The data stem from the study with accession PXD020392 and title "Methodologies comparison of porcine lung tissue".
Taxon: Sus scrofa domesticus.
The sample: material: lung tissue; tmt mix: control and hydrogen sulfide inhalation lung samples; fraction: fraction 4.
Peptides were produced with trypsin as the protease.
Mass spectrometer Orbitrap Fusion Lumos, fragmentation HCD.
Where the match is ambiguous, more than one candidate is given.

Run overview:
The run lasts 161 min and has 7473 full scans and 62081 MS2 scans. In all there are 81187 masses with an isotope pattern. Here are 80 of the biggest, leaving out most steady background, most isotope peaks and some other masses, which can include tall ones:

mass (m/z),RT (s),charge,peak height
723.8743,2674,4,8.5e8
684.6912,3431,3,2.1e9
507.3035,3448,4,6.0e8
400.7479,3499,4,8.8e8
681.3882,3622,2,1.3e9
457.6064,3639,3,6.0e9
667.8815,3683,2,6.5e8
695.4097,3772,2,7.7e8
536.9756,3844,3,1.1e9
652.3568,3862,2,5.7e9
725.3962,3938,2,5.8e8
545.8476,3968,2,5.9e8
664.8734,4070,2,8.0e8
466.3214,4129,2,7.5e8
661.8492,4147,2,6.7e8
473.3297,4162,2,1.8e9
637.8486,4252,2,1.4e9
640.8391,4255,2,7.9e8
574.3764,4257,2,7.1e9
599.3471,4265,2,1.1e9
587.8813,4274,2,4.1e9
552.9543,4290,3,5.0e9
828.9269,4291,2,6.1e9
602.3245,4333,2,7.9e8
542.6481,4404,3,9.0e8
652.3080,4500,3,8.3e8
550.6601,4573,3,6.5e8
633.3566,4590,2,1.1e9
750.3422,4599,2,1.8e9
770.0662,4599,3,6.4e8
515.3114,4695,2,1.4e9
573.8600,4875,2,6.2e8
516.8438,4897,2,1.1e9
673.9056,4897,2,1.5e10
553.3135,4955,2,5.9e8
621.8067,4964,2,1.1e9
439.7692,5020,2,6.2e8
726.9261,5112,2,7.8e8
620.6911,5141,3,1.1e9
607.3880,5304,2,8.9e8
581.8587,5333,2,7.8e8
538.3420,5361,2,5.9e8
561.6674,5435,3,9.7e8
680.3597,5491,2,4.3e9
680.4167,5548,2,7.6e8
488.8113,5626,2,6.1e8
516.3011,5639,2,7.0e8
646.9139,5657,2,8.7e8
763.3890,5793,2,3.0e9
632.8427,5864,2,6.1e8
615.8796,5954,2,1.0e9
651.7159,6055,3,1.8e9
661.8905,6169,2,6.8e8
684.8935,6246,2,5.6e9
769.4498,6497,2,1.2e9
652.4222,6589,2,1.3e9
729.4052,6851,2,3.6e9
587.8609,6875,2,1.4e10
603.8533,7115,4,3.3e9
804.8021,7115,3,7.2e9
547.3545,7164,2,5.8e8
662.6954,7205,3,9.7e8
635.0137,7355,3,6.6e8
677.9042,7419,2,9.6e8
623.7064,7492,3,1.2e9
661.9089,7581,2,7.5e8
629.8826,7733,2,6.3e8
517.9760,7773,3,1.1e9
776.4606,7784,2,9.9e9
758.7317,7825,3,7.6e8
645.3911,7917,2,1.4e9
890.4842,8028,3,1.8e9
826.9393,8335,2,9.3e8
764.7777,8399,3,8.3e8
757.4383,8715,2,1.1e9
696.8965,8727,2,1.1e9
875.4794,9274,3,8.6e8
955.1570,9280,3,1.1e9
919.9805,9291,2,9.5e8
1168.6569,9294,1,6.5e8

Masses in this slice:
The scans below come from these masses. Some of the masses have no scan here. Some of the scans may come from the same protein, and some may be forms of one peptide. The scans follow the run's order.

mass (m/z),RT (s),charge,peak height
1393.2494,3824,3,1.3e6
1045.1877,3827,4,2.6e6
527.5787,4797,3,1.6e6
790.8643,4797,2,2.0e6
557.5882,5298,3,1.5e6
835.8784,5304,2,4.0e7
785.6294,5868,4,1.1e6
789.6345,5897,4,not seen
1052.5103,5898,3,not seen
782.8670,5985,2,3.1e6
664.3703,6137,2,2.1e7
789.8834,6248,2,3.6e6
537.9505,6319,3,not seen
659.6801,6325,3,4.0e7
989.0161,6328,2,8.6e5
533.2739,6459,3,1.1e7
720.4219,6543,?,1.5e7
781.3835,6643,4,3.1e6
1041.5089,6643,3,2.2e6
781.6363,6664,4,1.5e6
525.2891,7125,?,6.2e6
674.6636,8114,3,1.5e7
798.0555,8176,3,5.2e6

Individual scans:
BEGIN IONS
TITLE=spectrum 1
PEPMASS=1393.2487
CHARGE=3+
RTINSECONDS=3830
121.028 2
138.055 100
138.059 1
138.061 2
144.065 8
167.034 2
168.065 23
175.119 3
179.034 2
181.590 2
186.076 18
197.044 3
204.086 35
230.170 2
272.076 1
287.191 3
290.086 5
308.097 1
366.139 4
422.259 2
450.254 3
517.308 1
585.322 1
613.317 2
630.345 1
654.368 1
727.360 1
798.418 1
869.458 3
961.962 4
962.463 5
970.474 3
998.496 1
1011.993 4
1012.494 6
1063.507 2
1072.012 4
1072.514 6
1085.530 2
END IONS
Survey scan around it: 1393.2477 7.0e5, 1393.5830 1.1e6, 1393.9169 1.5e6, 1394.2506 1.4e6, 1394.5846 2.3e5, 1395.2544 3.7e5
Ion assignments: y1 at 175.119, y4 at 517.308, y5 at 654.368, y7 at 798.418, y8 at 869.458, y9 at 998.496, y10 at 1085.530, b1 at 287.191, b2 at 450.254, b3 at 613.317, b4 at 727.360, a2 at 422.259, a3 at 585.322, oxonium HexNAc fragment at 138.055, oxonium HexNAc fragment at 144.065, oxonium HexNAc-2H2O at 168.065, oxonium HexNAc-H2O at 186.076, oxonium HexNAc at 204.086, oxonium NeuGc-H2O at 290.086, oxonium NeuGc at 308.097, oxonium HexHexNAc at 366.139, Y0(2+) at 970.474, Y1(2+) at 1072.012, tag ion at 230.170, Y1(2+) M+1 at 1072.514
Candidates:
1. (tmt)-GYYN(HexNAc4Hex5NeuGc2)QSEAGSHTLQR as its M+1 isotope - 0.90

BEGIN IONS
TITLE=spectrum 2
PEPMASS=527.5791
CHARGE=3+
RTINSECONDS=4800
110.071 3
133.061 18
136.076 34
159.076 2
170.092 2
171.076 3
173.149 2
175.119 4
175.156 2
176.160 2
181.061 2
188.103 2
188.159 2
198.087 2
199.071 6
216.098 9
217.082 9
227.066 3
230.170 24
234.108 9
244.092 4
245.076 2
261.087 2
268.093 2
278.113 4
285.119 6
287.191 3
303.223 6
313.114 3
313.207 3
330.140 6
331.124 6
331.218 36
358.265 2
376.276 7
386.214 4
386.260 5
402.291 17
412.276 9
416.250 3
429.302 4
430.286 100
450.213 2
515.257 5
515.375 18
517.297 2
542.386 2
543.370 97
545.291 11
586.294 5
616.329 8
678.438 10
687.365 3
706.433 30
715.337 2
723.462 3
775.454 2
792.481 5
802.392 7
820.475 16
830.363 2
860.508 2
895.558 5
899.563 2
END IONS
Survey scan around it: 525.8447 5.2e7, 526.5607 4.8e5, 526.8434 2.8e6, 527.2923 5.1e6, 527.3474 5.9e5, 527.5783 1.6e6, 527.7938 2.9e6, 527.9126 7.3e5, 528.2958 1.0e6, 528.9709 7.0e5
Ion assignments: y1 at 175.119, y3 at 450.213, b1 at 416.250, b2 at 545.291, b3 at 616.329, b4 at 687.365, b5 at 802.392, y3-CH4SO at 386.214, y4-CH4SO at 515.257, y5-CH4SO at 586.294, y6-CH4SO at 715.337, y7-CH4SO at 830.363, a2 at 517.297, tag ion at 230.170
Candidates:
1. (tmt)-WEAADEAEQM(ox)R - 0.90

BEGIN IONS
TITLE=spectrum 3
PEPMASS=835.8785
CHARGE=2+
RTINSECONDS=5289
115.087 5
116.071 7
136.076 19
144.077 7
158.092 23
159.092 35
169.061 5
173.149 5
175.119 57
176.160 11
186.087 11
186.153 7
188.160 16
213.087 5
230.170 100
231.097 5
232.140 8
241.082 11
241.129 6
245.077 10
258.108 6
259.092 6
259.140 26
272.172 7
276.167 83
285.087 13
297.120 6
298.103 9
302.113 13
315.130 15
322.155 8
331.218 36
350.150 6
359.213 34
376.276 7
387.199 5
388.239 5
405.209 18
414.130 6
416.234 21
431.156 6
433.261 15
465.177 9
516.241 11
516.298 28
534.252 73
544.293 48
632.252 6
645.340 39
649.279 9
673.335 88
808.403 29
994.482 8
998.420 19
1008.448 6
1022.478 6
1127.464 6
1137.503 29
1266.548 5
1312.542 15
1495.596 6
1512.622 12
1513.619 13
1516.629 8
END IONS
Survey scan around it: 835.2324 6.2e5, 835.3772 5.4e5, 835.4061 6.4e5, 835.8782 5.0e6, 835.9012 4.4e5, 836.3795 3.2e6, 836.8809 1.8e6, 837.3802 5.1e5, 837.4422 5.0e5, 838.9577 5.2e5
Ion assignments: y1 at 175.119, y2 at 276.167, y3 at 405.209, y4 at 534.252, y5 at 649.279, y7 at 998.420, y8 at 1127.464, y10 at 1312.542, b1 at 359.213, b2 at 416.234, b3 at 544.293, b4 at 673.335, b6 at 1022.478, b7 at 1137.503, b8 at 1266.548, y1-NH3 at 158.092, y2-NH3 at 259.140, y3-H2O at 387.199, y4-H2O at 516.241, y5-NH3 at 632.252, a1 at 331.218, a2 at 388.239, a3 at 516.298, a4 at 645.340, a6 at 994.482, int(GQ) at 186.087, int(ET-H2O) at 213.087, int(ET) at 231.097, int(EE-H2O) at 241.082, int(DE) at 245.077, int(QE) at 258.108, int(EE) at 259.092, int(GQE-H2O) at 297.120, int(WD) at 302.113, int(GQE) at 315.130, int(YW-CO) at 322.155, int(YW) at 350.150, int(WDE) at 431.156, int(YWD) at 465.177, immonium Y at 136.076, immonium W at 159.092, tag ion at 230.170
Candidates:
1. (tmt)-EGQEYWDEETR - 0.99

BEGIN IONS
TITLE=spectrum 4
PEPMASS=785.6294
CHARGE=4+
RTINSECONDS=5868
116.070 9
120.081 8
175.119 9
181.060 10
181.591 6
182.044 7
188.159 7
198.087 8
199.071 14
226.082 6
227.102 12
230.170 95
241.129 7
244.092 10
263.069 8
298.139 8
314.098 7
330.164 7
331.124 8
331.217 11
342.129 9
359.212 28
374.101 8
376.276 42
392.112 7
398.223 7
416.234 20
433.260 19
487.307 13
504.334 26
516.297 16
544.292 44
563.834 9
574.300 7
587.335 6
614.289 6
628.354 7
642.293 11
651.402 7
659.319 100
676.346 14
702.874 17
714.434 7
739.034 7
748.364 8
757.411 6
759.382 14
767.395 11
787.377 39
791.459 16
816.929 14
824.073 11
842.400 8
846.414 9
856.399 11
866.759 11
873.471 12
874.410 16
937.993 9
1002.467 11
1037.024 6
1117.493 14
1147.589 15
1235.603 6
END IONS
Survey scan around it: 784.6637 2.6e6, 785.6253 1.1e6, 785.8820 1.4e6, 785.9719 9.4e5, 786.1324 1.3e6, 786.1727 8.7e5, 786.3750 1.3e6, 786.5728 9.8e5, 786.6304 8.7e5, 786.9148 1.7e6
Ion assignments: y1 at 376.276, y2 at 504.334, y3 at 651.402, y5 at 791.459, y9 at 1147.589, y9(2+) at 574.300, y11(2+) at 702.874, y12(2+) at 767.395, y13(2+) at 816.929, y14(2+) at 873.471, y15(2+) at 937.993, y2-NH3 at 487.307, y4-NH3(2+) at 359.212, int(VET) at 330.164, int(DM(ox)E-H2O) at 374.101, int(DM(ox)E) at 392.112, immonium F at 120.081, tag ion at 230.170
Candidates:
1. (tmt)-DGEDQTQDM(ox)ELVETRPSGDGT(-h2o)FQK(tmt) - 0.30

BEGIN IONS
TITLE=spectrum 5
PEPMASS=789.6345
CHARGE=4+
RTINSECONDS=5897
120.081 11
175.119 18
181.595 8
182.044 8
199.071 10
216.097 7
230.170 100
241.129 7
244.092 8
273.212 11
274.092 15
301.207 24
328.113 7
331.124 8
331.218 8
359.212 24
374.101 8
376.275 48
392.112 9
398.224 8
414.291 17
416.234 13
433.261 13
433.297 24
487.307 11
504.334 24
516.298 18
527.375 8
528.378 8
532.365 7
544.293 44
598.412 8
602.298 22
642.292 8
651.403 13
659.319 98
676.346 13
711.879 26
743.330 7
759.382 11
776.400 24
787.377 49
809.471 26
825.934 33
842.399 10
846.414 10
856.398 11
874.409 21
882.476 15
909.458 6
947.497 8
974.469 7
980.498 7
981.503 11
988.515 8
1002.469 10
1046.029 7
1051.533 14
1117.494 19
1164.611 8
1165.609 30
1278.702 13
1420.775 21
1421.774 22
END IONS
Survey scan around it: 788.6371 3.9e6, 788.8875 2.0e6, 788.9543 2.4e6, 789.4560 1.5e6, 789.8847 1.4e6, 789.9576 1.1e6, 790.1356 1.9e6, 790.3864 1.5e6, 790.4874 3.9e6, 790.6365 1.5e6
Ion assignments: y1 at 376.275, y2 at 504.334, y3 at 651.403, y5 at 809.471, y9 at 1165.609, y11(2+) at 711.879, y12(2+) at 776.400, y13(2+) at 825.934, y14(2+) at 882.476, b1 at 359.212, b2 at 416.234, b3 at 544.293, b4 at 659.319, b5 at 787.377, y2-NH3 at 487.307, y8-NH3 at 1051.533, b2-H2O at 398.224, b4-NH3 at 642.292, a1 at 331.218, a3 at 516.298, a5 at 759.382, int(QD-CO) at 216.097, int(QD) at 244.092, int(GDGT) at 331.124, immonium F at 120.081, tag ion at 230.170
Candidates:
1. (tmt)-EGQDQTQ(deam)DMELVETRPSGDGTFQK(tmt) - 0.80
2. (tmt)-EGQDQTQDMELVETRPSGDGTFQK(tmt) as its M+1 isotope - 0.05
The extra dalton could be deamidation or an isotope peak.

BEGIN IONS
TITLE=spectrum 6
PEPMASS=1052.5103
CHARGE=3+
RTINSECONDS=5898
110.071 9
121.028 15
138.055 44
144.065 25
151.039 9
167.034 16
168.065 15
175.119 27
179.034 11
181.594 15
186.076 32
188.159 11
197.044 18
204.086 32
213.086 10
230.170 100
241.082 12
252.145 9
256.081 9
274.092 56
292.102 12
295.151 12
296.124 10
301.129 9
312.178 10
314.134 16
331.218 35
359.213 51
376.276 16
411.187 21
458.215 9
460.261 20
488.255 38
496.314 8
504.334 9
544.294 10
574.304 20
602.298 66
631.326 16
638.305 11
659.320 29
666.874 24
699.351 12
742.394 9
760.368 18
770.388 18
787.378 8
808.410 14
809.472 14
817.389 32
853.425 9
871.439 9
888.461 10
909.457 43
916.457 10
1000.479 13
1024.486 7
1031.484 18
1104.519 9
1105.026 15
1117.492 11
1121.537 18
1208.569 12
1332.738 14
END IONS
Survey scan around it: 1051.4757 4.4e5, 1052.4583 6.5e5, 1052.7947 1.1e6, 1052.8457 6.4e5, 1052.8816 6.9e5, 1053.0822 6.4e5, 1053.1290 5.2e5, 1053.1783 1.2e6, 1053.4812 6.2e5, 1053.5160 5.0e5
Ion assignments: y1 at 376.276, y2 at 504.334, y5 at 809.472, b1 at 359.213, b3 at 544.294, b4 at 659.320, b5 at 787.378, b8 at 1117.492, a1 at 331.218, a4 at 631.326, tag ion at 230.170
Candidates:
1. (tmt)-EGQDQSQDMELVETRPSGEGTFQK(tmt) as its M+1 isotope - 0.45
2. (tmt)-EGQDQTQ(deam)DMELVETRPSGDGTFQK(tmt) - 0.30

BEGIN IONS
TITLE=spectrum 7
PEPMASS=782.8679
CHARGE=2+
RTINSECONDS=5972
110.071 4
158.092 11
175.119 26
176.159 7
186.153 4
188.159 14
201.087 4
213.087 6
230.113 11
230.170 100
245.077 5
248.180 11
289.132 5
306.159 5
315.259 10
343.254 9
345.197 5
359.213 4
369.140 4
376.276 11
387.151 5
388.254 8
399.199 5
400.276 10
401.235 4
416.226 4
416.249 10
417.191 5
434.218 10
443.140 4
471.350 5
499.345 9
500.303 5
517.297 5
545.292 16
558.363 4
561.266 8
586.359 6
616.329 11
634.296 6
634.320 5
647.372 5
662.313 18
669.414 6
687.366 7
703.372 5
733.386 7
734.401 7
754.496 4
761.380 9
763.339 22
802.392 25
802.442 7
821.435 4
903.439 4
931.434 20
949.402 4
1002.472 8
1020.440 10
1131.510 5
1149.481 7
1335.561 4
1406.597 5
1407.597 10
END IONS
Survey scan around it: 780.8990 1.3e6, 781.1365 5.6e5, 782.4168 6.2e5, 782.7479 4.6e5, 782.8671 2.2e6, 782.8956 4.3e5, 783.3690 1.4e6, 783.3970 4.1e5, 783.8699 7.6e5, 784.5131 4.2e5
Against scan 2, this peptide measures about 15.99 Da lighter. Shared peaks include that scan's b1, b2, b3, b4, b5 and y1. Moved by the same mass: scan 2's y3 to 434.218.
Ion assignments: y1 at 175.119, y2 at 306.159, y3 at 434.218, y5 at 634.296, y6 at 763.339, y8 at 949.402, y9 at 1020.440, y10 at 1149.481, b1 at 416.249, b2 at 545.292, b3 at 616.329, b4 at 687.366, b5 at 802.392, b6 at 931.434, b7 at 1002.472, b8 at 1131.510, y1-NH3 at 158.092, y2-NH3 at 289.132, y3-NH3 at 417.191, a1 at 388.254, a2 at 517.297, a6 at 903.439, int(EAAD) at 387.151, tag ion at 230.170
Candidates:
1. (tmt)-WEAADEAEQMR - 0.99

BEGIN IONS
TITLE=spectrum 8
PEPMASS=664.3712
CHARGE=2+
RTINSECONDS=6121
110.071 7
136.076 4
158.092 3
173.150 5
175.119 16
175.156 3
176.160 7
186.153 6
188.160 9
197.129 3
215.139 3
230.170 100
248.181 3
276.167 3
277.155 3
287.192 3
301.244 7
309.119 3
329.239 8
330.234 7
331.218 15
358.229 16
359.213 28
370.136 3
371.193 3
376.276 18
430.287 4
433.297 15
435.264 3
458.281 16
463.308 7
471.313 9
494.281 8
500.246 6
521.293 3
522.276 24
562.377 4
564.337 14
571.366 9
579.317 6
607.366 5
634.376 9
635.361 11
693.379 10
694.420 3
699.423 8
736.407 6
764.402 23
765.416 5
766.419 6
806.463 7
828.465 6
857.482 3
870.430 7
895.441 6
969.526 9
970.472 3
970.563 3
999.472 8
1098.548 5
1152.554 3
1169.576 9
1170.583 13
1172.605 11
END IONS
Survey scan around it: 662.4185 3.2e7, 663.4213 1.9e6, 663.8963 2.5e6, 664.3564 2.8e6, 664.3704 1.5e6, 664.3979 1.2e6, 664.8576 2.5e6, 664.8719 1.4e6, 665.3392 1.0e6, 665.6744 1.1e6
Ion assignments: y1 at 376.276, y2 at 433.297, y3 at 564.337, y4 at 693.379, y5 at 806.463, y6 at 969.526, b1 at 359.213, b2 at 522.276, b3 at 635.361, b4 at 764.402, b5 at 895.441, a1 at 331.218, a2 at 494.281, a3 at 607.366, a4 at 736.407, immonium Y at 136.076, tag ion at 230.170
Candidates:
1. (tmt)-EYLEMGK(tmt) - 0.99

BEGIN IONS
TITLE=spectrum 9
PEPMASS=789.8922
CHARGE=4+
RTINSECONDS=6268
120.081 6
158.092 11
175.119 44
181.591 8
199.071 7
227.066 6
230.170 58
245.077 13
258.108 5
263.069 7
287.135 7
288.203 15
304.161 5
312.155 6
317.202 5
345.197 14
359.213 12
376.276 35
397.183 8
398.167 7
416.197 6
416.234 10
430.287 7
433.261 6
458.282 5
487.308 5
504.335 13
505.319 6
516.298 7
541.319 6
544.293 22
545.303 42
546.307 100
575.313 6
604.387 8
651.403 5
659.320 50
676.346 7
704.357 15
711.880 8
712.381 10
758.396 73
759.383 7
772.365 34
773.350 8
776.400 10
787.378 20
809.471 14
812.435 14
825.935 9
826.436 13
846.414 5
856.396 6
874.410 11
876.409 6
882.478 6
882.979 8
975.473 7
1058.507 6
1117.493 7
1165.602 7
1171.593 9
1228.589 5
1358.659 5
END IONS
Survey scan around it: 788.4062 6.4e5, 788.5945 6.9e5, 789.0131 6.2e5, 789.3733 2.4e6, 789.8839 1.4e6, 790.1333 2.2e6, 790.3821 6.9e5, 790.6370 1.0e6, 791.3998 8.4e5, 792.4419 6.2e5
Ion assignments: y1 at 376.276, y2 at 504.335, y3 at 651.403, y5 at 809.471, y9 at 1165.602, y11(2+) at 711.880, y12(2+) at 776.400, y13(2+) at 825.935, y14(2+) at 882.478, b1 at 359.213, b2 at 416.234, b3 at 544.293, b4 at 659.320, b5 at 787.378, b6 at 874.410, b8 at 1117.493, y2-NH3 at 487.308, b6-H2O at 856.396, a3 at 516.298, a5 at 759.383, a6 at 846.414, immonium F at 120.081, tag ion at 230.170, y11(2+) M+1 at 712.381, y13(2+) M+1 at 826.436, y14(2+) M+1 at 882.979
Candidates:
1. (tmt)-EGQDQSQDM(ox)ELVETRPSGDGTFQK(tmt) - 0.90

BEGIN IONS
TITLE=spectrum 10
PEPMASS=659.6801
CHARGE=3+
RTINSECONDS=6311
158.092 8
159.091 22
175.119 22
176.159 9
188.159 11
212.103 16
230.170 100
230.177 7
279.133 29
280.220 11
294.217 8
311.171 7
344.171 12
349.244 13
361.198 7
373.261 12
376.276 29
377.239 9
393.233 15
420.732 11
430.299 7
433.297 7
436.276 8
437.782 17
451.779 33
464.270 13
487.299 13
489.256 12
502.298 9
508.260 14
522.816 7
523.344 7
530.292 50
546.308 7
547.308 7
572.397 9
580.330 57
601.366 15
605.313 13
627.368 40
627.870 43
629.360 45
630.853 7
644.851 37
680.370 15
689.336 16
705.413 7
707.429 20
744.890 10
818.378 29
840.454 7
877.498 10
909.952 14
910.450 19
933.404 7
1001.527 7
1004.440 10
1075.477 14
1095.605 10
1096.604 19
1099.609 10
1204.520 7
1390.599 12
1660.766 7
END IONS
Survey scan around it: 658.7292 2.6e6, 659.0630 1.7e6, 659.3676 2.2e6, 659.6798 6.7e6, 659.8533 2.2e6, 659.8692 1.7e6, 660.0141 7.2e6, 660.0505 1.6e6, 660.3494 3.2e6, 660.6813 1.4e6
Ion assignments: y1 at 175.119, y2 at 361.198, y3 at 489.256, y5 at 689.336, y6 at 818.378, y7 at 933.404, y8 at 1004.440, y9 at 1075.477, y10 at 1204.520, y11 at 1390.599, b1(2+) at 294.217, b3(2+) at 451.779, b4(2+) at 487.299, b5(2+) at 522.816, b6(2+) at 580.330, b7(2+) at 644.851, b8(2+) at 680.370, b9(2+) at 744.890, y1-NH3 at 158.092, y2-NH3 at 344.171, immonium W at 159.091, tag ion at 230.170
Candidates:
1. (tmt)-K(tmt)WEAADEAEQWR - 0.99

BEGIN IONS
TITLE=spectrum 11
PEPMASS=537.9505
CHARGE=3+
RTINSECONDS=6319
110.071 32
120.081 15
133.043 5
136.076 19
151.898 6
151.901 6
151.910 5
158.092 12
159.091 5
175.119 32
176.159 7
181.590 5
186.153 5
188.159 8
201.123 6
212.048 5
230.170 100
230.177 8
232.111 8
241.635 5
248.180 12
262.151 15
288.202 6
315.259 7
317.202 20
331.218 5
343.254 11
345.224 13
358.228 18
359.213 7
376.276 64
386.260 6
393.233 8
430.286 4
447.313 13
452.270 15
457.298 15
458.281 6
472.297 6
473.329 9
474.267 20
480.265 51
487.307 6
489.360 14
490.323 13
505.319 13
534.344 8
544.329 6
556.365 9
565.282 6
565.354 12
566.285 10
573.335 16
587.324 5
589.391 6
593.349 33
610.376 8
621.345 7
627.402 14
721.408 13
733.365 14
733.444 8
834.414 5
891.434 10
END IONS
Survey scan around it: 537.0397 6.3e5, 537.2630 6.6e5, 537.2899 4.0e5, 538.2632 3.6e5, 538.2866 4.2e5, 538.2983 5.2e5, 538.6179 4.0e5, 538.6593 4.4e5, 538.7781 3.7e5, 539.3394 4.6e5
Ion assignments: y1 at 175.119, y2 at 288.202, y3 at 345.224, y4 at 474.267, y5 at 573.335, y6 at 733.365, y7 at 834.414, y8 at 891.434, b1 at 317.202, b2 at 480.265, b3 at 593.349, b4 at 721.408, y1-NH3 at 158.092, a2 at 452.270, a3 at 565.354, immonium C(cam) at 133.043, immonium Y at 136.076, tag ion at 230.170
Candidates:
1. (tmt)-SYLQGTC(cam)VEGLR - 0.99

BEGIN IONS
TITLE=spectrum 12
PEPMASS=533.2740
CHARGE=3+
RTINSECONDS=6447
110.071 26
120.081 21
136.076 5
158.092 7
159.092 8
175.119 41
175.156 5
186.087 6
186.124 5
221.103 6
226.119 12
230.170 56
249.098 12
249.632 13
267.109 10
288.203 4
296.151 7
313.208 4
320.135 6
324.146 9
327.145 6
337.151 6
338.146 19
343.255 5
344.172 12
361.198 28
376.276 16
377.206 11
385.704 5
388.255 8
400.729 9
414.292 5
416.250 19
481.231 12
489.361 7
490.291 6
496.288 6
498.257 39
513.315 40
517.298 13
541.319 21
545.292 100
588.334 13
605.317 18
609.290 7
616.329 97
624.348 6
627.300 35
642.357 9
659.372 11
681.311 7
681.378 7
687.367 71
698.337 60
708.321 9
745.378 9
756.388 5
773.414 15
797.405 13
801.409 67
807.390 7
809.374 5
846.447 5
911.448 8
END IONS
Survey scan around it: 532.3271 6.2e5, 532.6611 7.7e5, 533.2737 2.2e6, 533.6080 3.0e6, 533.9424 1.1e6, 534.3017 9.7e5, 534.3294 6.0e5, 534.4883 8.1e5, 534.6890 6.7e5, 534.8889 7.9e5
Ion assignments: y1 at 175.119, y2 at 361.198, y3 at 498.257, y3(2+) at 249.632, y4 at 627.300, y5 at 698.337, y6 at 797.405, y7 at 911.448, b1 at 416.250, b2 at 545.292, b3 at 616.329, b4 at 687.367, b5 at 801.409, y1-NH3 at 158.092, y2-NH3 at 344.172, y3-NH3 at 481.231, y4-H2O at 609.290, y5-NH3 at 681.311, a1 at 388.255, a2 at 517.298, a3 at 588.334, a4 at 659.372, a5 at 773.414, int(AN) at 186.087, int(EH-H2O) at 249.098, int(EH) at 267.109, int(HW-CO) at 296.151, int(AEH-H2O) at 320.135, int(HW) at 324.146, int(AEH) at 338.146, immonium H at 110.071, immonium W at 159.092, tag ion at 230.170
Candidates:
1. (tmt)-WEAANVAEHWR - 0.99

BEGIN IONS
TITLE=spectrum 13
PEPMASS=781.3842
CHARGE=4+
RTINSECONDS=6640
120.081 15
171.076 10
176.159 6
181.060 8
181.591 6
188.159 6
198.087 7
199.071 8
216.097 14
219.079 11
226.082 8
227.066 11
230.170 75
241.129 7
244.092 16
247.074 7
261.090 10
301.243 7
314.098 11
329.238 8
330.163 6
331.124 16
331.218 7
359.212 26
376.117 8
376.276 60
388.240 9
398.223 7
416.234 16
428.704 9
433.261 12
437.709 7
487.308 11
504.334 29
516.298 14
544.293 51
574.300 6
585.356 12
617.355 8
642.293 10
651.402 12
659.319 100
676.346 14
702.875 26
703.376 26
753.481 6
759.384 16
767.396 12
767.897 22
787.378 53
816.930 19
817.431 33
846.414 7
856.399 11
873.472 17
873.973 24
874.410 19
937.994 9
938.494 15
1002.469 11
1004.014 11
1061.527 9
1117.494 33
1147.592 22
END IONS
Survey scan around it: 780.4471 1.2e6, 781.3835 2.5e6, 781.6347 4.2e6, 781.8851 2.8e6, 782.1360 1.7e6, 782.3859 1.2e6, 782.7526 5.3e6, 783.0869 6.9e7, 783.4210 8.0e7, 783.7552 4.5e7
Ion assignments: y1 at 376.276, y2 at 504.334, b1 at 359.212, b2 at 416.234, b3 at 544.293, b4 at 659.319, b5 at 787.378, b6 at 874.410, b7 at 1002.469, b8 at 1117.494, y2-NH3 at 487.308, b2-H2O at 398.223, b4-NH3 at 642.293, b6-H2O at 856.399, a1 at 331.218, a3 at 516.298, a5 at 759.384, a6 at 846.414, int(QS-H2O) at 198.087, int(QS) at 216.097, int(QD) at 244.092, int(VET) at 330.163, int(DQS) at 331.124, tag ion at 230.170
Candidates:
1. (tmt)-EGQDQSQDM(ox)ELVETRPSGDGTLQK(tmt) - 0.85

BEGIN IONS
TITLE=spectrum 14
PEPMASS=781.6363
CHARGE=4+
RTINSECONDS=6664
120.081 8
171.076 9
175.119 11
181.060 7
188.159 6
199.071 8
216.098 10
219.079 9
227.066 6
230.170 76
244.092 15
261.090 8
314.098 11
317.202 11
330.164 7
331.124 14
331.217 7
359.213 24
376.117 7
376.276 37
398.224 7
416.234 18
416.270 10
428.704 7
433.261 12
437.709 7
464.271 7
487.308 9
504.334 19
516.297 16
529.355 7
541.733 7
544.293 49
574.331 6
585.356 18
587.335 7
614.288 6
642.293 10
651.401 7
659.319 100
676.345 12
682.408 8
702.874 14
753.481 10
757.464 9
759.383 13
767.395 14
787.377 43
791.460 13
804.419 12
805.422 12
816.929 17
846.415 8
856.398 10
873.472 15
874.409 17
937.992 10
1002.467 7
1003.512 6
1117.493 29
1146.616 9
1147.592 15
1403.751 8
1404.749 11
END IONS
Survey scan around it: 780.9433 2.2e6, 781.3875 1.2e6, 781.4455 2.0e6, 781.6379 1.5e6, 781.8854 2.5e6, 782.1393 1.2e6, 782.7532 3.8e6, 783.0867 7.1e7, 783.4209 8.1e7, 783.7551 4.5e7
Ion assignments: y1 at 376.276, y2 at 504.334, y11 at 1404.749, y16(2+) at 1003.512, b1 at 359.213, b2 at 416.234, b3 at 544.293, b4 at 659.319, b5 at 787.377, b6 at 874.409, b7 at 1002.467, b8 at 1117.493, y2-NH3 at 487.308, b2-H2O at 398.224, b4-NH3 at 642.293, b6-H2O at 856.398, a1 at 331.217, a3 at 516.297, a5 at 759.383, a6 at 846.415, int(QS) at 216.098, int(QD) at 244.092, int(ME) at 261.090, int(VET) at 330.164, int(DQS) at 331.124, int(DME) at 376.117, tag ion at 230.170
Candidates:
1. (tmt)-EGQDQSQDMELVETRP(ox)SGDGTLQK(tmt) as its M+1 isotope - 0.95

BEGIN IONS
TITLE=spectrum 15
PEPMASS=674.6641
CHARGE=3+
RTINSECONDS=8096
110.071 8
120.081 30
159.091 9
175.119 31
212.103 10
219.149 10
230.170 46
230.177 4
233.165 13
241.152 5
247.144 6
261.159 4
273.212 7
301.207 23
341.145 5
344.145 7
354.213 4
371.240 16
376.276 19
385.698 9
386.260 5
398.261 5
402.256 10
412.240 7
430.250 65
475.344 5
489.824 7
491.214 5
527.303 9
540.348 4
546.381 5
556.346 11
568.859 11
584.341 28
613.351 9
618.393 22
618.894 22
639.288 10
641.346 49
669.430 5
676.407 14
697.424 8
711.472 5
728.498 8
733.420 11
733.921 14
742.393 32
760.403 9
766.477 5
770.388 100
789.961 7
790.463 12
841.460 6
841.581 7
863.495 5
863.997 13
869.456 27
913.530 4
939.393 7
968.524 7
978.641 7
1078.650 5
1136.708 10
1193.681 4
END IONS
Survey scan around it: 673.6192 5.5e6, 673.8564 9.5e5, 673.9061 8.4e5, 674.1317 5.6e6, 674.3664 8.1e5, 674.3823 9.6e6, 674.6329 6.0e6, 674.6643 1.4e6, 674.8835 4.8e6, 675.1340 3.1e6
Ion assignments: y1 at 175.119, y4 at 639.288, y7 at 939.393, b1 at 301.207, b2 at 398.261, b3 at 584.341, b4 at 697.424, a1 at 273.212, a3 at 556.346, a4 at 669.430, immonium W at 159.091, tag ion at 230.170
Candidates:
1. (tmt)-APWIQQEGQDYWDR as its M+1 isotope - 0.99

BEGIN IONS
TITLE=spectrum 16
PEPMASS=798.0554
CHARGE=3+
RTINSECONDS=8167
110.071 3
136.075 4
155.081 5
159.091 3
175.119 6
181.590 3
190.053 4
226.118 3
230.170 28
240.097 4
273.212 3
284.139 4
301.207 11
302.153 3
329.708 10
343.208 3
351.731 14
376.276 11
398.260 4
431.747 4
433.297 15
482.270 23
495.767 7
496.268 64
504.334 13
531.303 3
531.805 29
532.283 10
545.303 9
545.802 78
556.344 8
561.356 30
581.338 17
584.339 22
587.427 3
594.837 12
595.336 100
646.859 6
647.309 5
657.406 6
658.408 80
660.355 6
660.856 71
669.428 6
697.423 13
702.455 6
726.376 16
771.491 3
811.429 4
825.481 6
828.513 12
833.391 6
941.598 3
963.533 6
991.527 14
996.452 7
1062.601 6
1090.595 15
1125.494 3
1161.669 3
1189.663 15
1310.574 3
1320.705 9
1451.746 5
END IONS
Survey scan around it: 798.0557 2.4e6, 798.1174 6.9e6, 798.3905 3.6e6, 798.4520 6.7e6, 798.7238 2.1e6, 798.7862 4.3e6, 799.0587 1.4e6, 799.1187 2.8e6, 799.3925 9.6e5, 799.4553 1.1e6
Ion assignments: y1 at 175.119, y4 at 532.283, y5 at 647.309, y6 at 833.391, y7 at 996.452, y8 at 1125.494, y10 at 1310.574, b1 at 301.207, b2 at 398.260, b3 at 584.339, b4 at 697.423, b5 at 825.481, a1 at 273.212, a3 at 556.344, a4 at 669.428, immonium Y at 136.075, immonium W at 159.091, tag ion at 230.170
Candidates:
1. (tmt)-APWIQQEGQEYWDQQTR - 0.90
Likely co-fragmented peptide: (tmt)-K(tmt)DC(cam)EVVMMIGLPGAGK(tmt)/3 at m/z 798.12, with y1 at 376.276, y2 at 433.297, y3 at 504.334, y4 at 561.356, y5 at 658.408, b2 at 702.455, y6 at 771.491, y7 at 828.513, y8 at 941.598, b4 at 991.527, b5 at 1090.595, b6 at 1189.663, b7 at 1320.705, b8 at 1451.746

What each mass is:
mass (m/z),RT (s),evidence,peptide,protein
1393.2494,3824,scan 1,(tmt)-GYYN(HexNAc4Hex5NeuGc2)QSEAGSHTLQR as its M+1 isotope,a variant or close relative of PD14
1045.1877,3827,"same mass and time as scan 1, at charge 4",(tmt)-GYYN(HexNAc4Hex5NeuGc2)QSEAGSHTLQR as its M+1 isotope,a variant or close relative of PD14
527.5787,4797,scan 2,(tmt)-WEAADEAEQM(ox)R,a variant or close relative of PD14
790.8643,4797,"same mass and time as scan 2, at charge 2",(tmt)-WEAADEAEQM(ox)R,a variant or close relative of PD14
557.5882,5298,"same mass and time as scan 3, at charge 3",(tmt)-EGQEYWDEETR,a variant or close relative of PD14
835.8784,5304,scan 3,(tmt)-EGQEYWDEETR,a variant or close relative of PD14
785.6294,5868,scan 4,(tmt)-DGEDQTQDM(ox)ELVETRPSGDGT(-h2o)FQK(tmt) (only a guess),"a variant or close relative of PD14, if the peptide is right"
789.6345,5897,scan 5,(tmt)-EGQDQTQ(deam)DMELVETRPSGDGTFQK(tmt) (uncertain),a variant or close relative of PD14
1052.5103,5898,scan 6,(tmt)-EGQDQSQDMELVETRPSGEGTFQK(tmt) as its M+1 isotope (only a guess),-
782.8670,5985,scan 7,(tmt)-WEAADEAEQMR,a variant or close relative of PD14
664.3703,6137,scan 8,(tmt)-EYLEMGK(tmt),a variant or close relative of PD14
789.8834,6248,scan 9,(tmt)-EGQDQSQDM(ox)ELVETRPSGDGTFQK(tmt),PD14
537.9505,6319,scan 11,(tmt)-SYLQGTC(cam)VEGLR,a variant or close relative of PD14
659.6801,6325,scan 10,(tmt)-K(tmt)WEAADEAEQWR,a variant or close relative of PD14
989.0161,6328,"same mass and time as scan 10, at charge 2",(tmt)-K(tmt)WEAADEAEQWR,a variant or close relative of PD14
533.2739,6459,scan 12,(tmt)-WEAANVAEHWR,a variant or close relative of PD14
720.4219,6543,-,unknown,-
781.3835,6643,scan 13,(tmt)-EGQDQSQDM(ox)ELVETRPSGDGTLQK(tmt),a variant or close relative of PD14
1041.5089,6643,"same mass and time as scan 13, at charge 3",(tmt)-EGQDQSQDM(ox)ELVETRPSGDGTLQK(tmt),a variant or close relative of PD14
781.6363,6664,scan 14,(tmt)-EGQDQSQDMELVETRP(ox)SGDGTLQK(tmt) as its M+1 isotope,a variant or close relative of PD14
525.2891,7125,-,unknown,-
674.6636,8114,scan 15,(tmt)-APWIQQEGQDYWDR as its M+1 isotope,a variant or close relative of PD14
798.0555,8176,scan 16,(tmt)-APWIQQEGQEYWDQQTR,a variant or close relative of PD14

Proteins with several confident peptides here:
- Scans 1, 2, 3, 5, 7, 8, 9, 10, 11, 12, 13, 14, 15 and 16: 12 peptides of MHC class I antigen (PD14, O19245) or of its close relatives. Scan 4 may belong here too.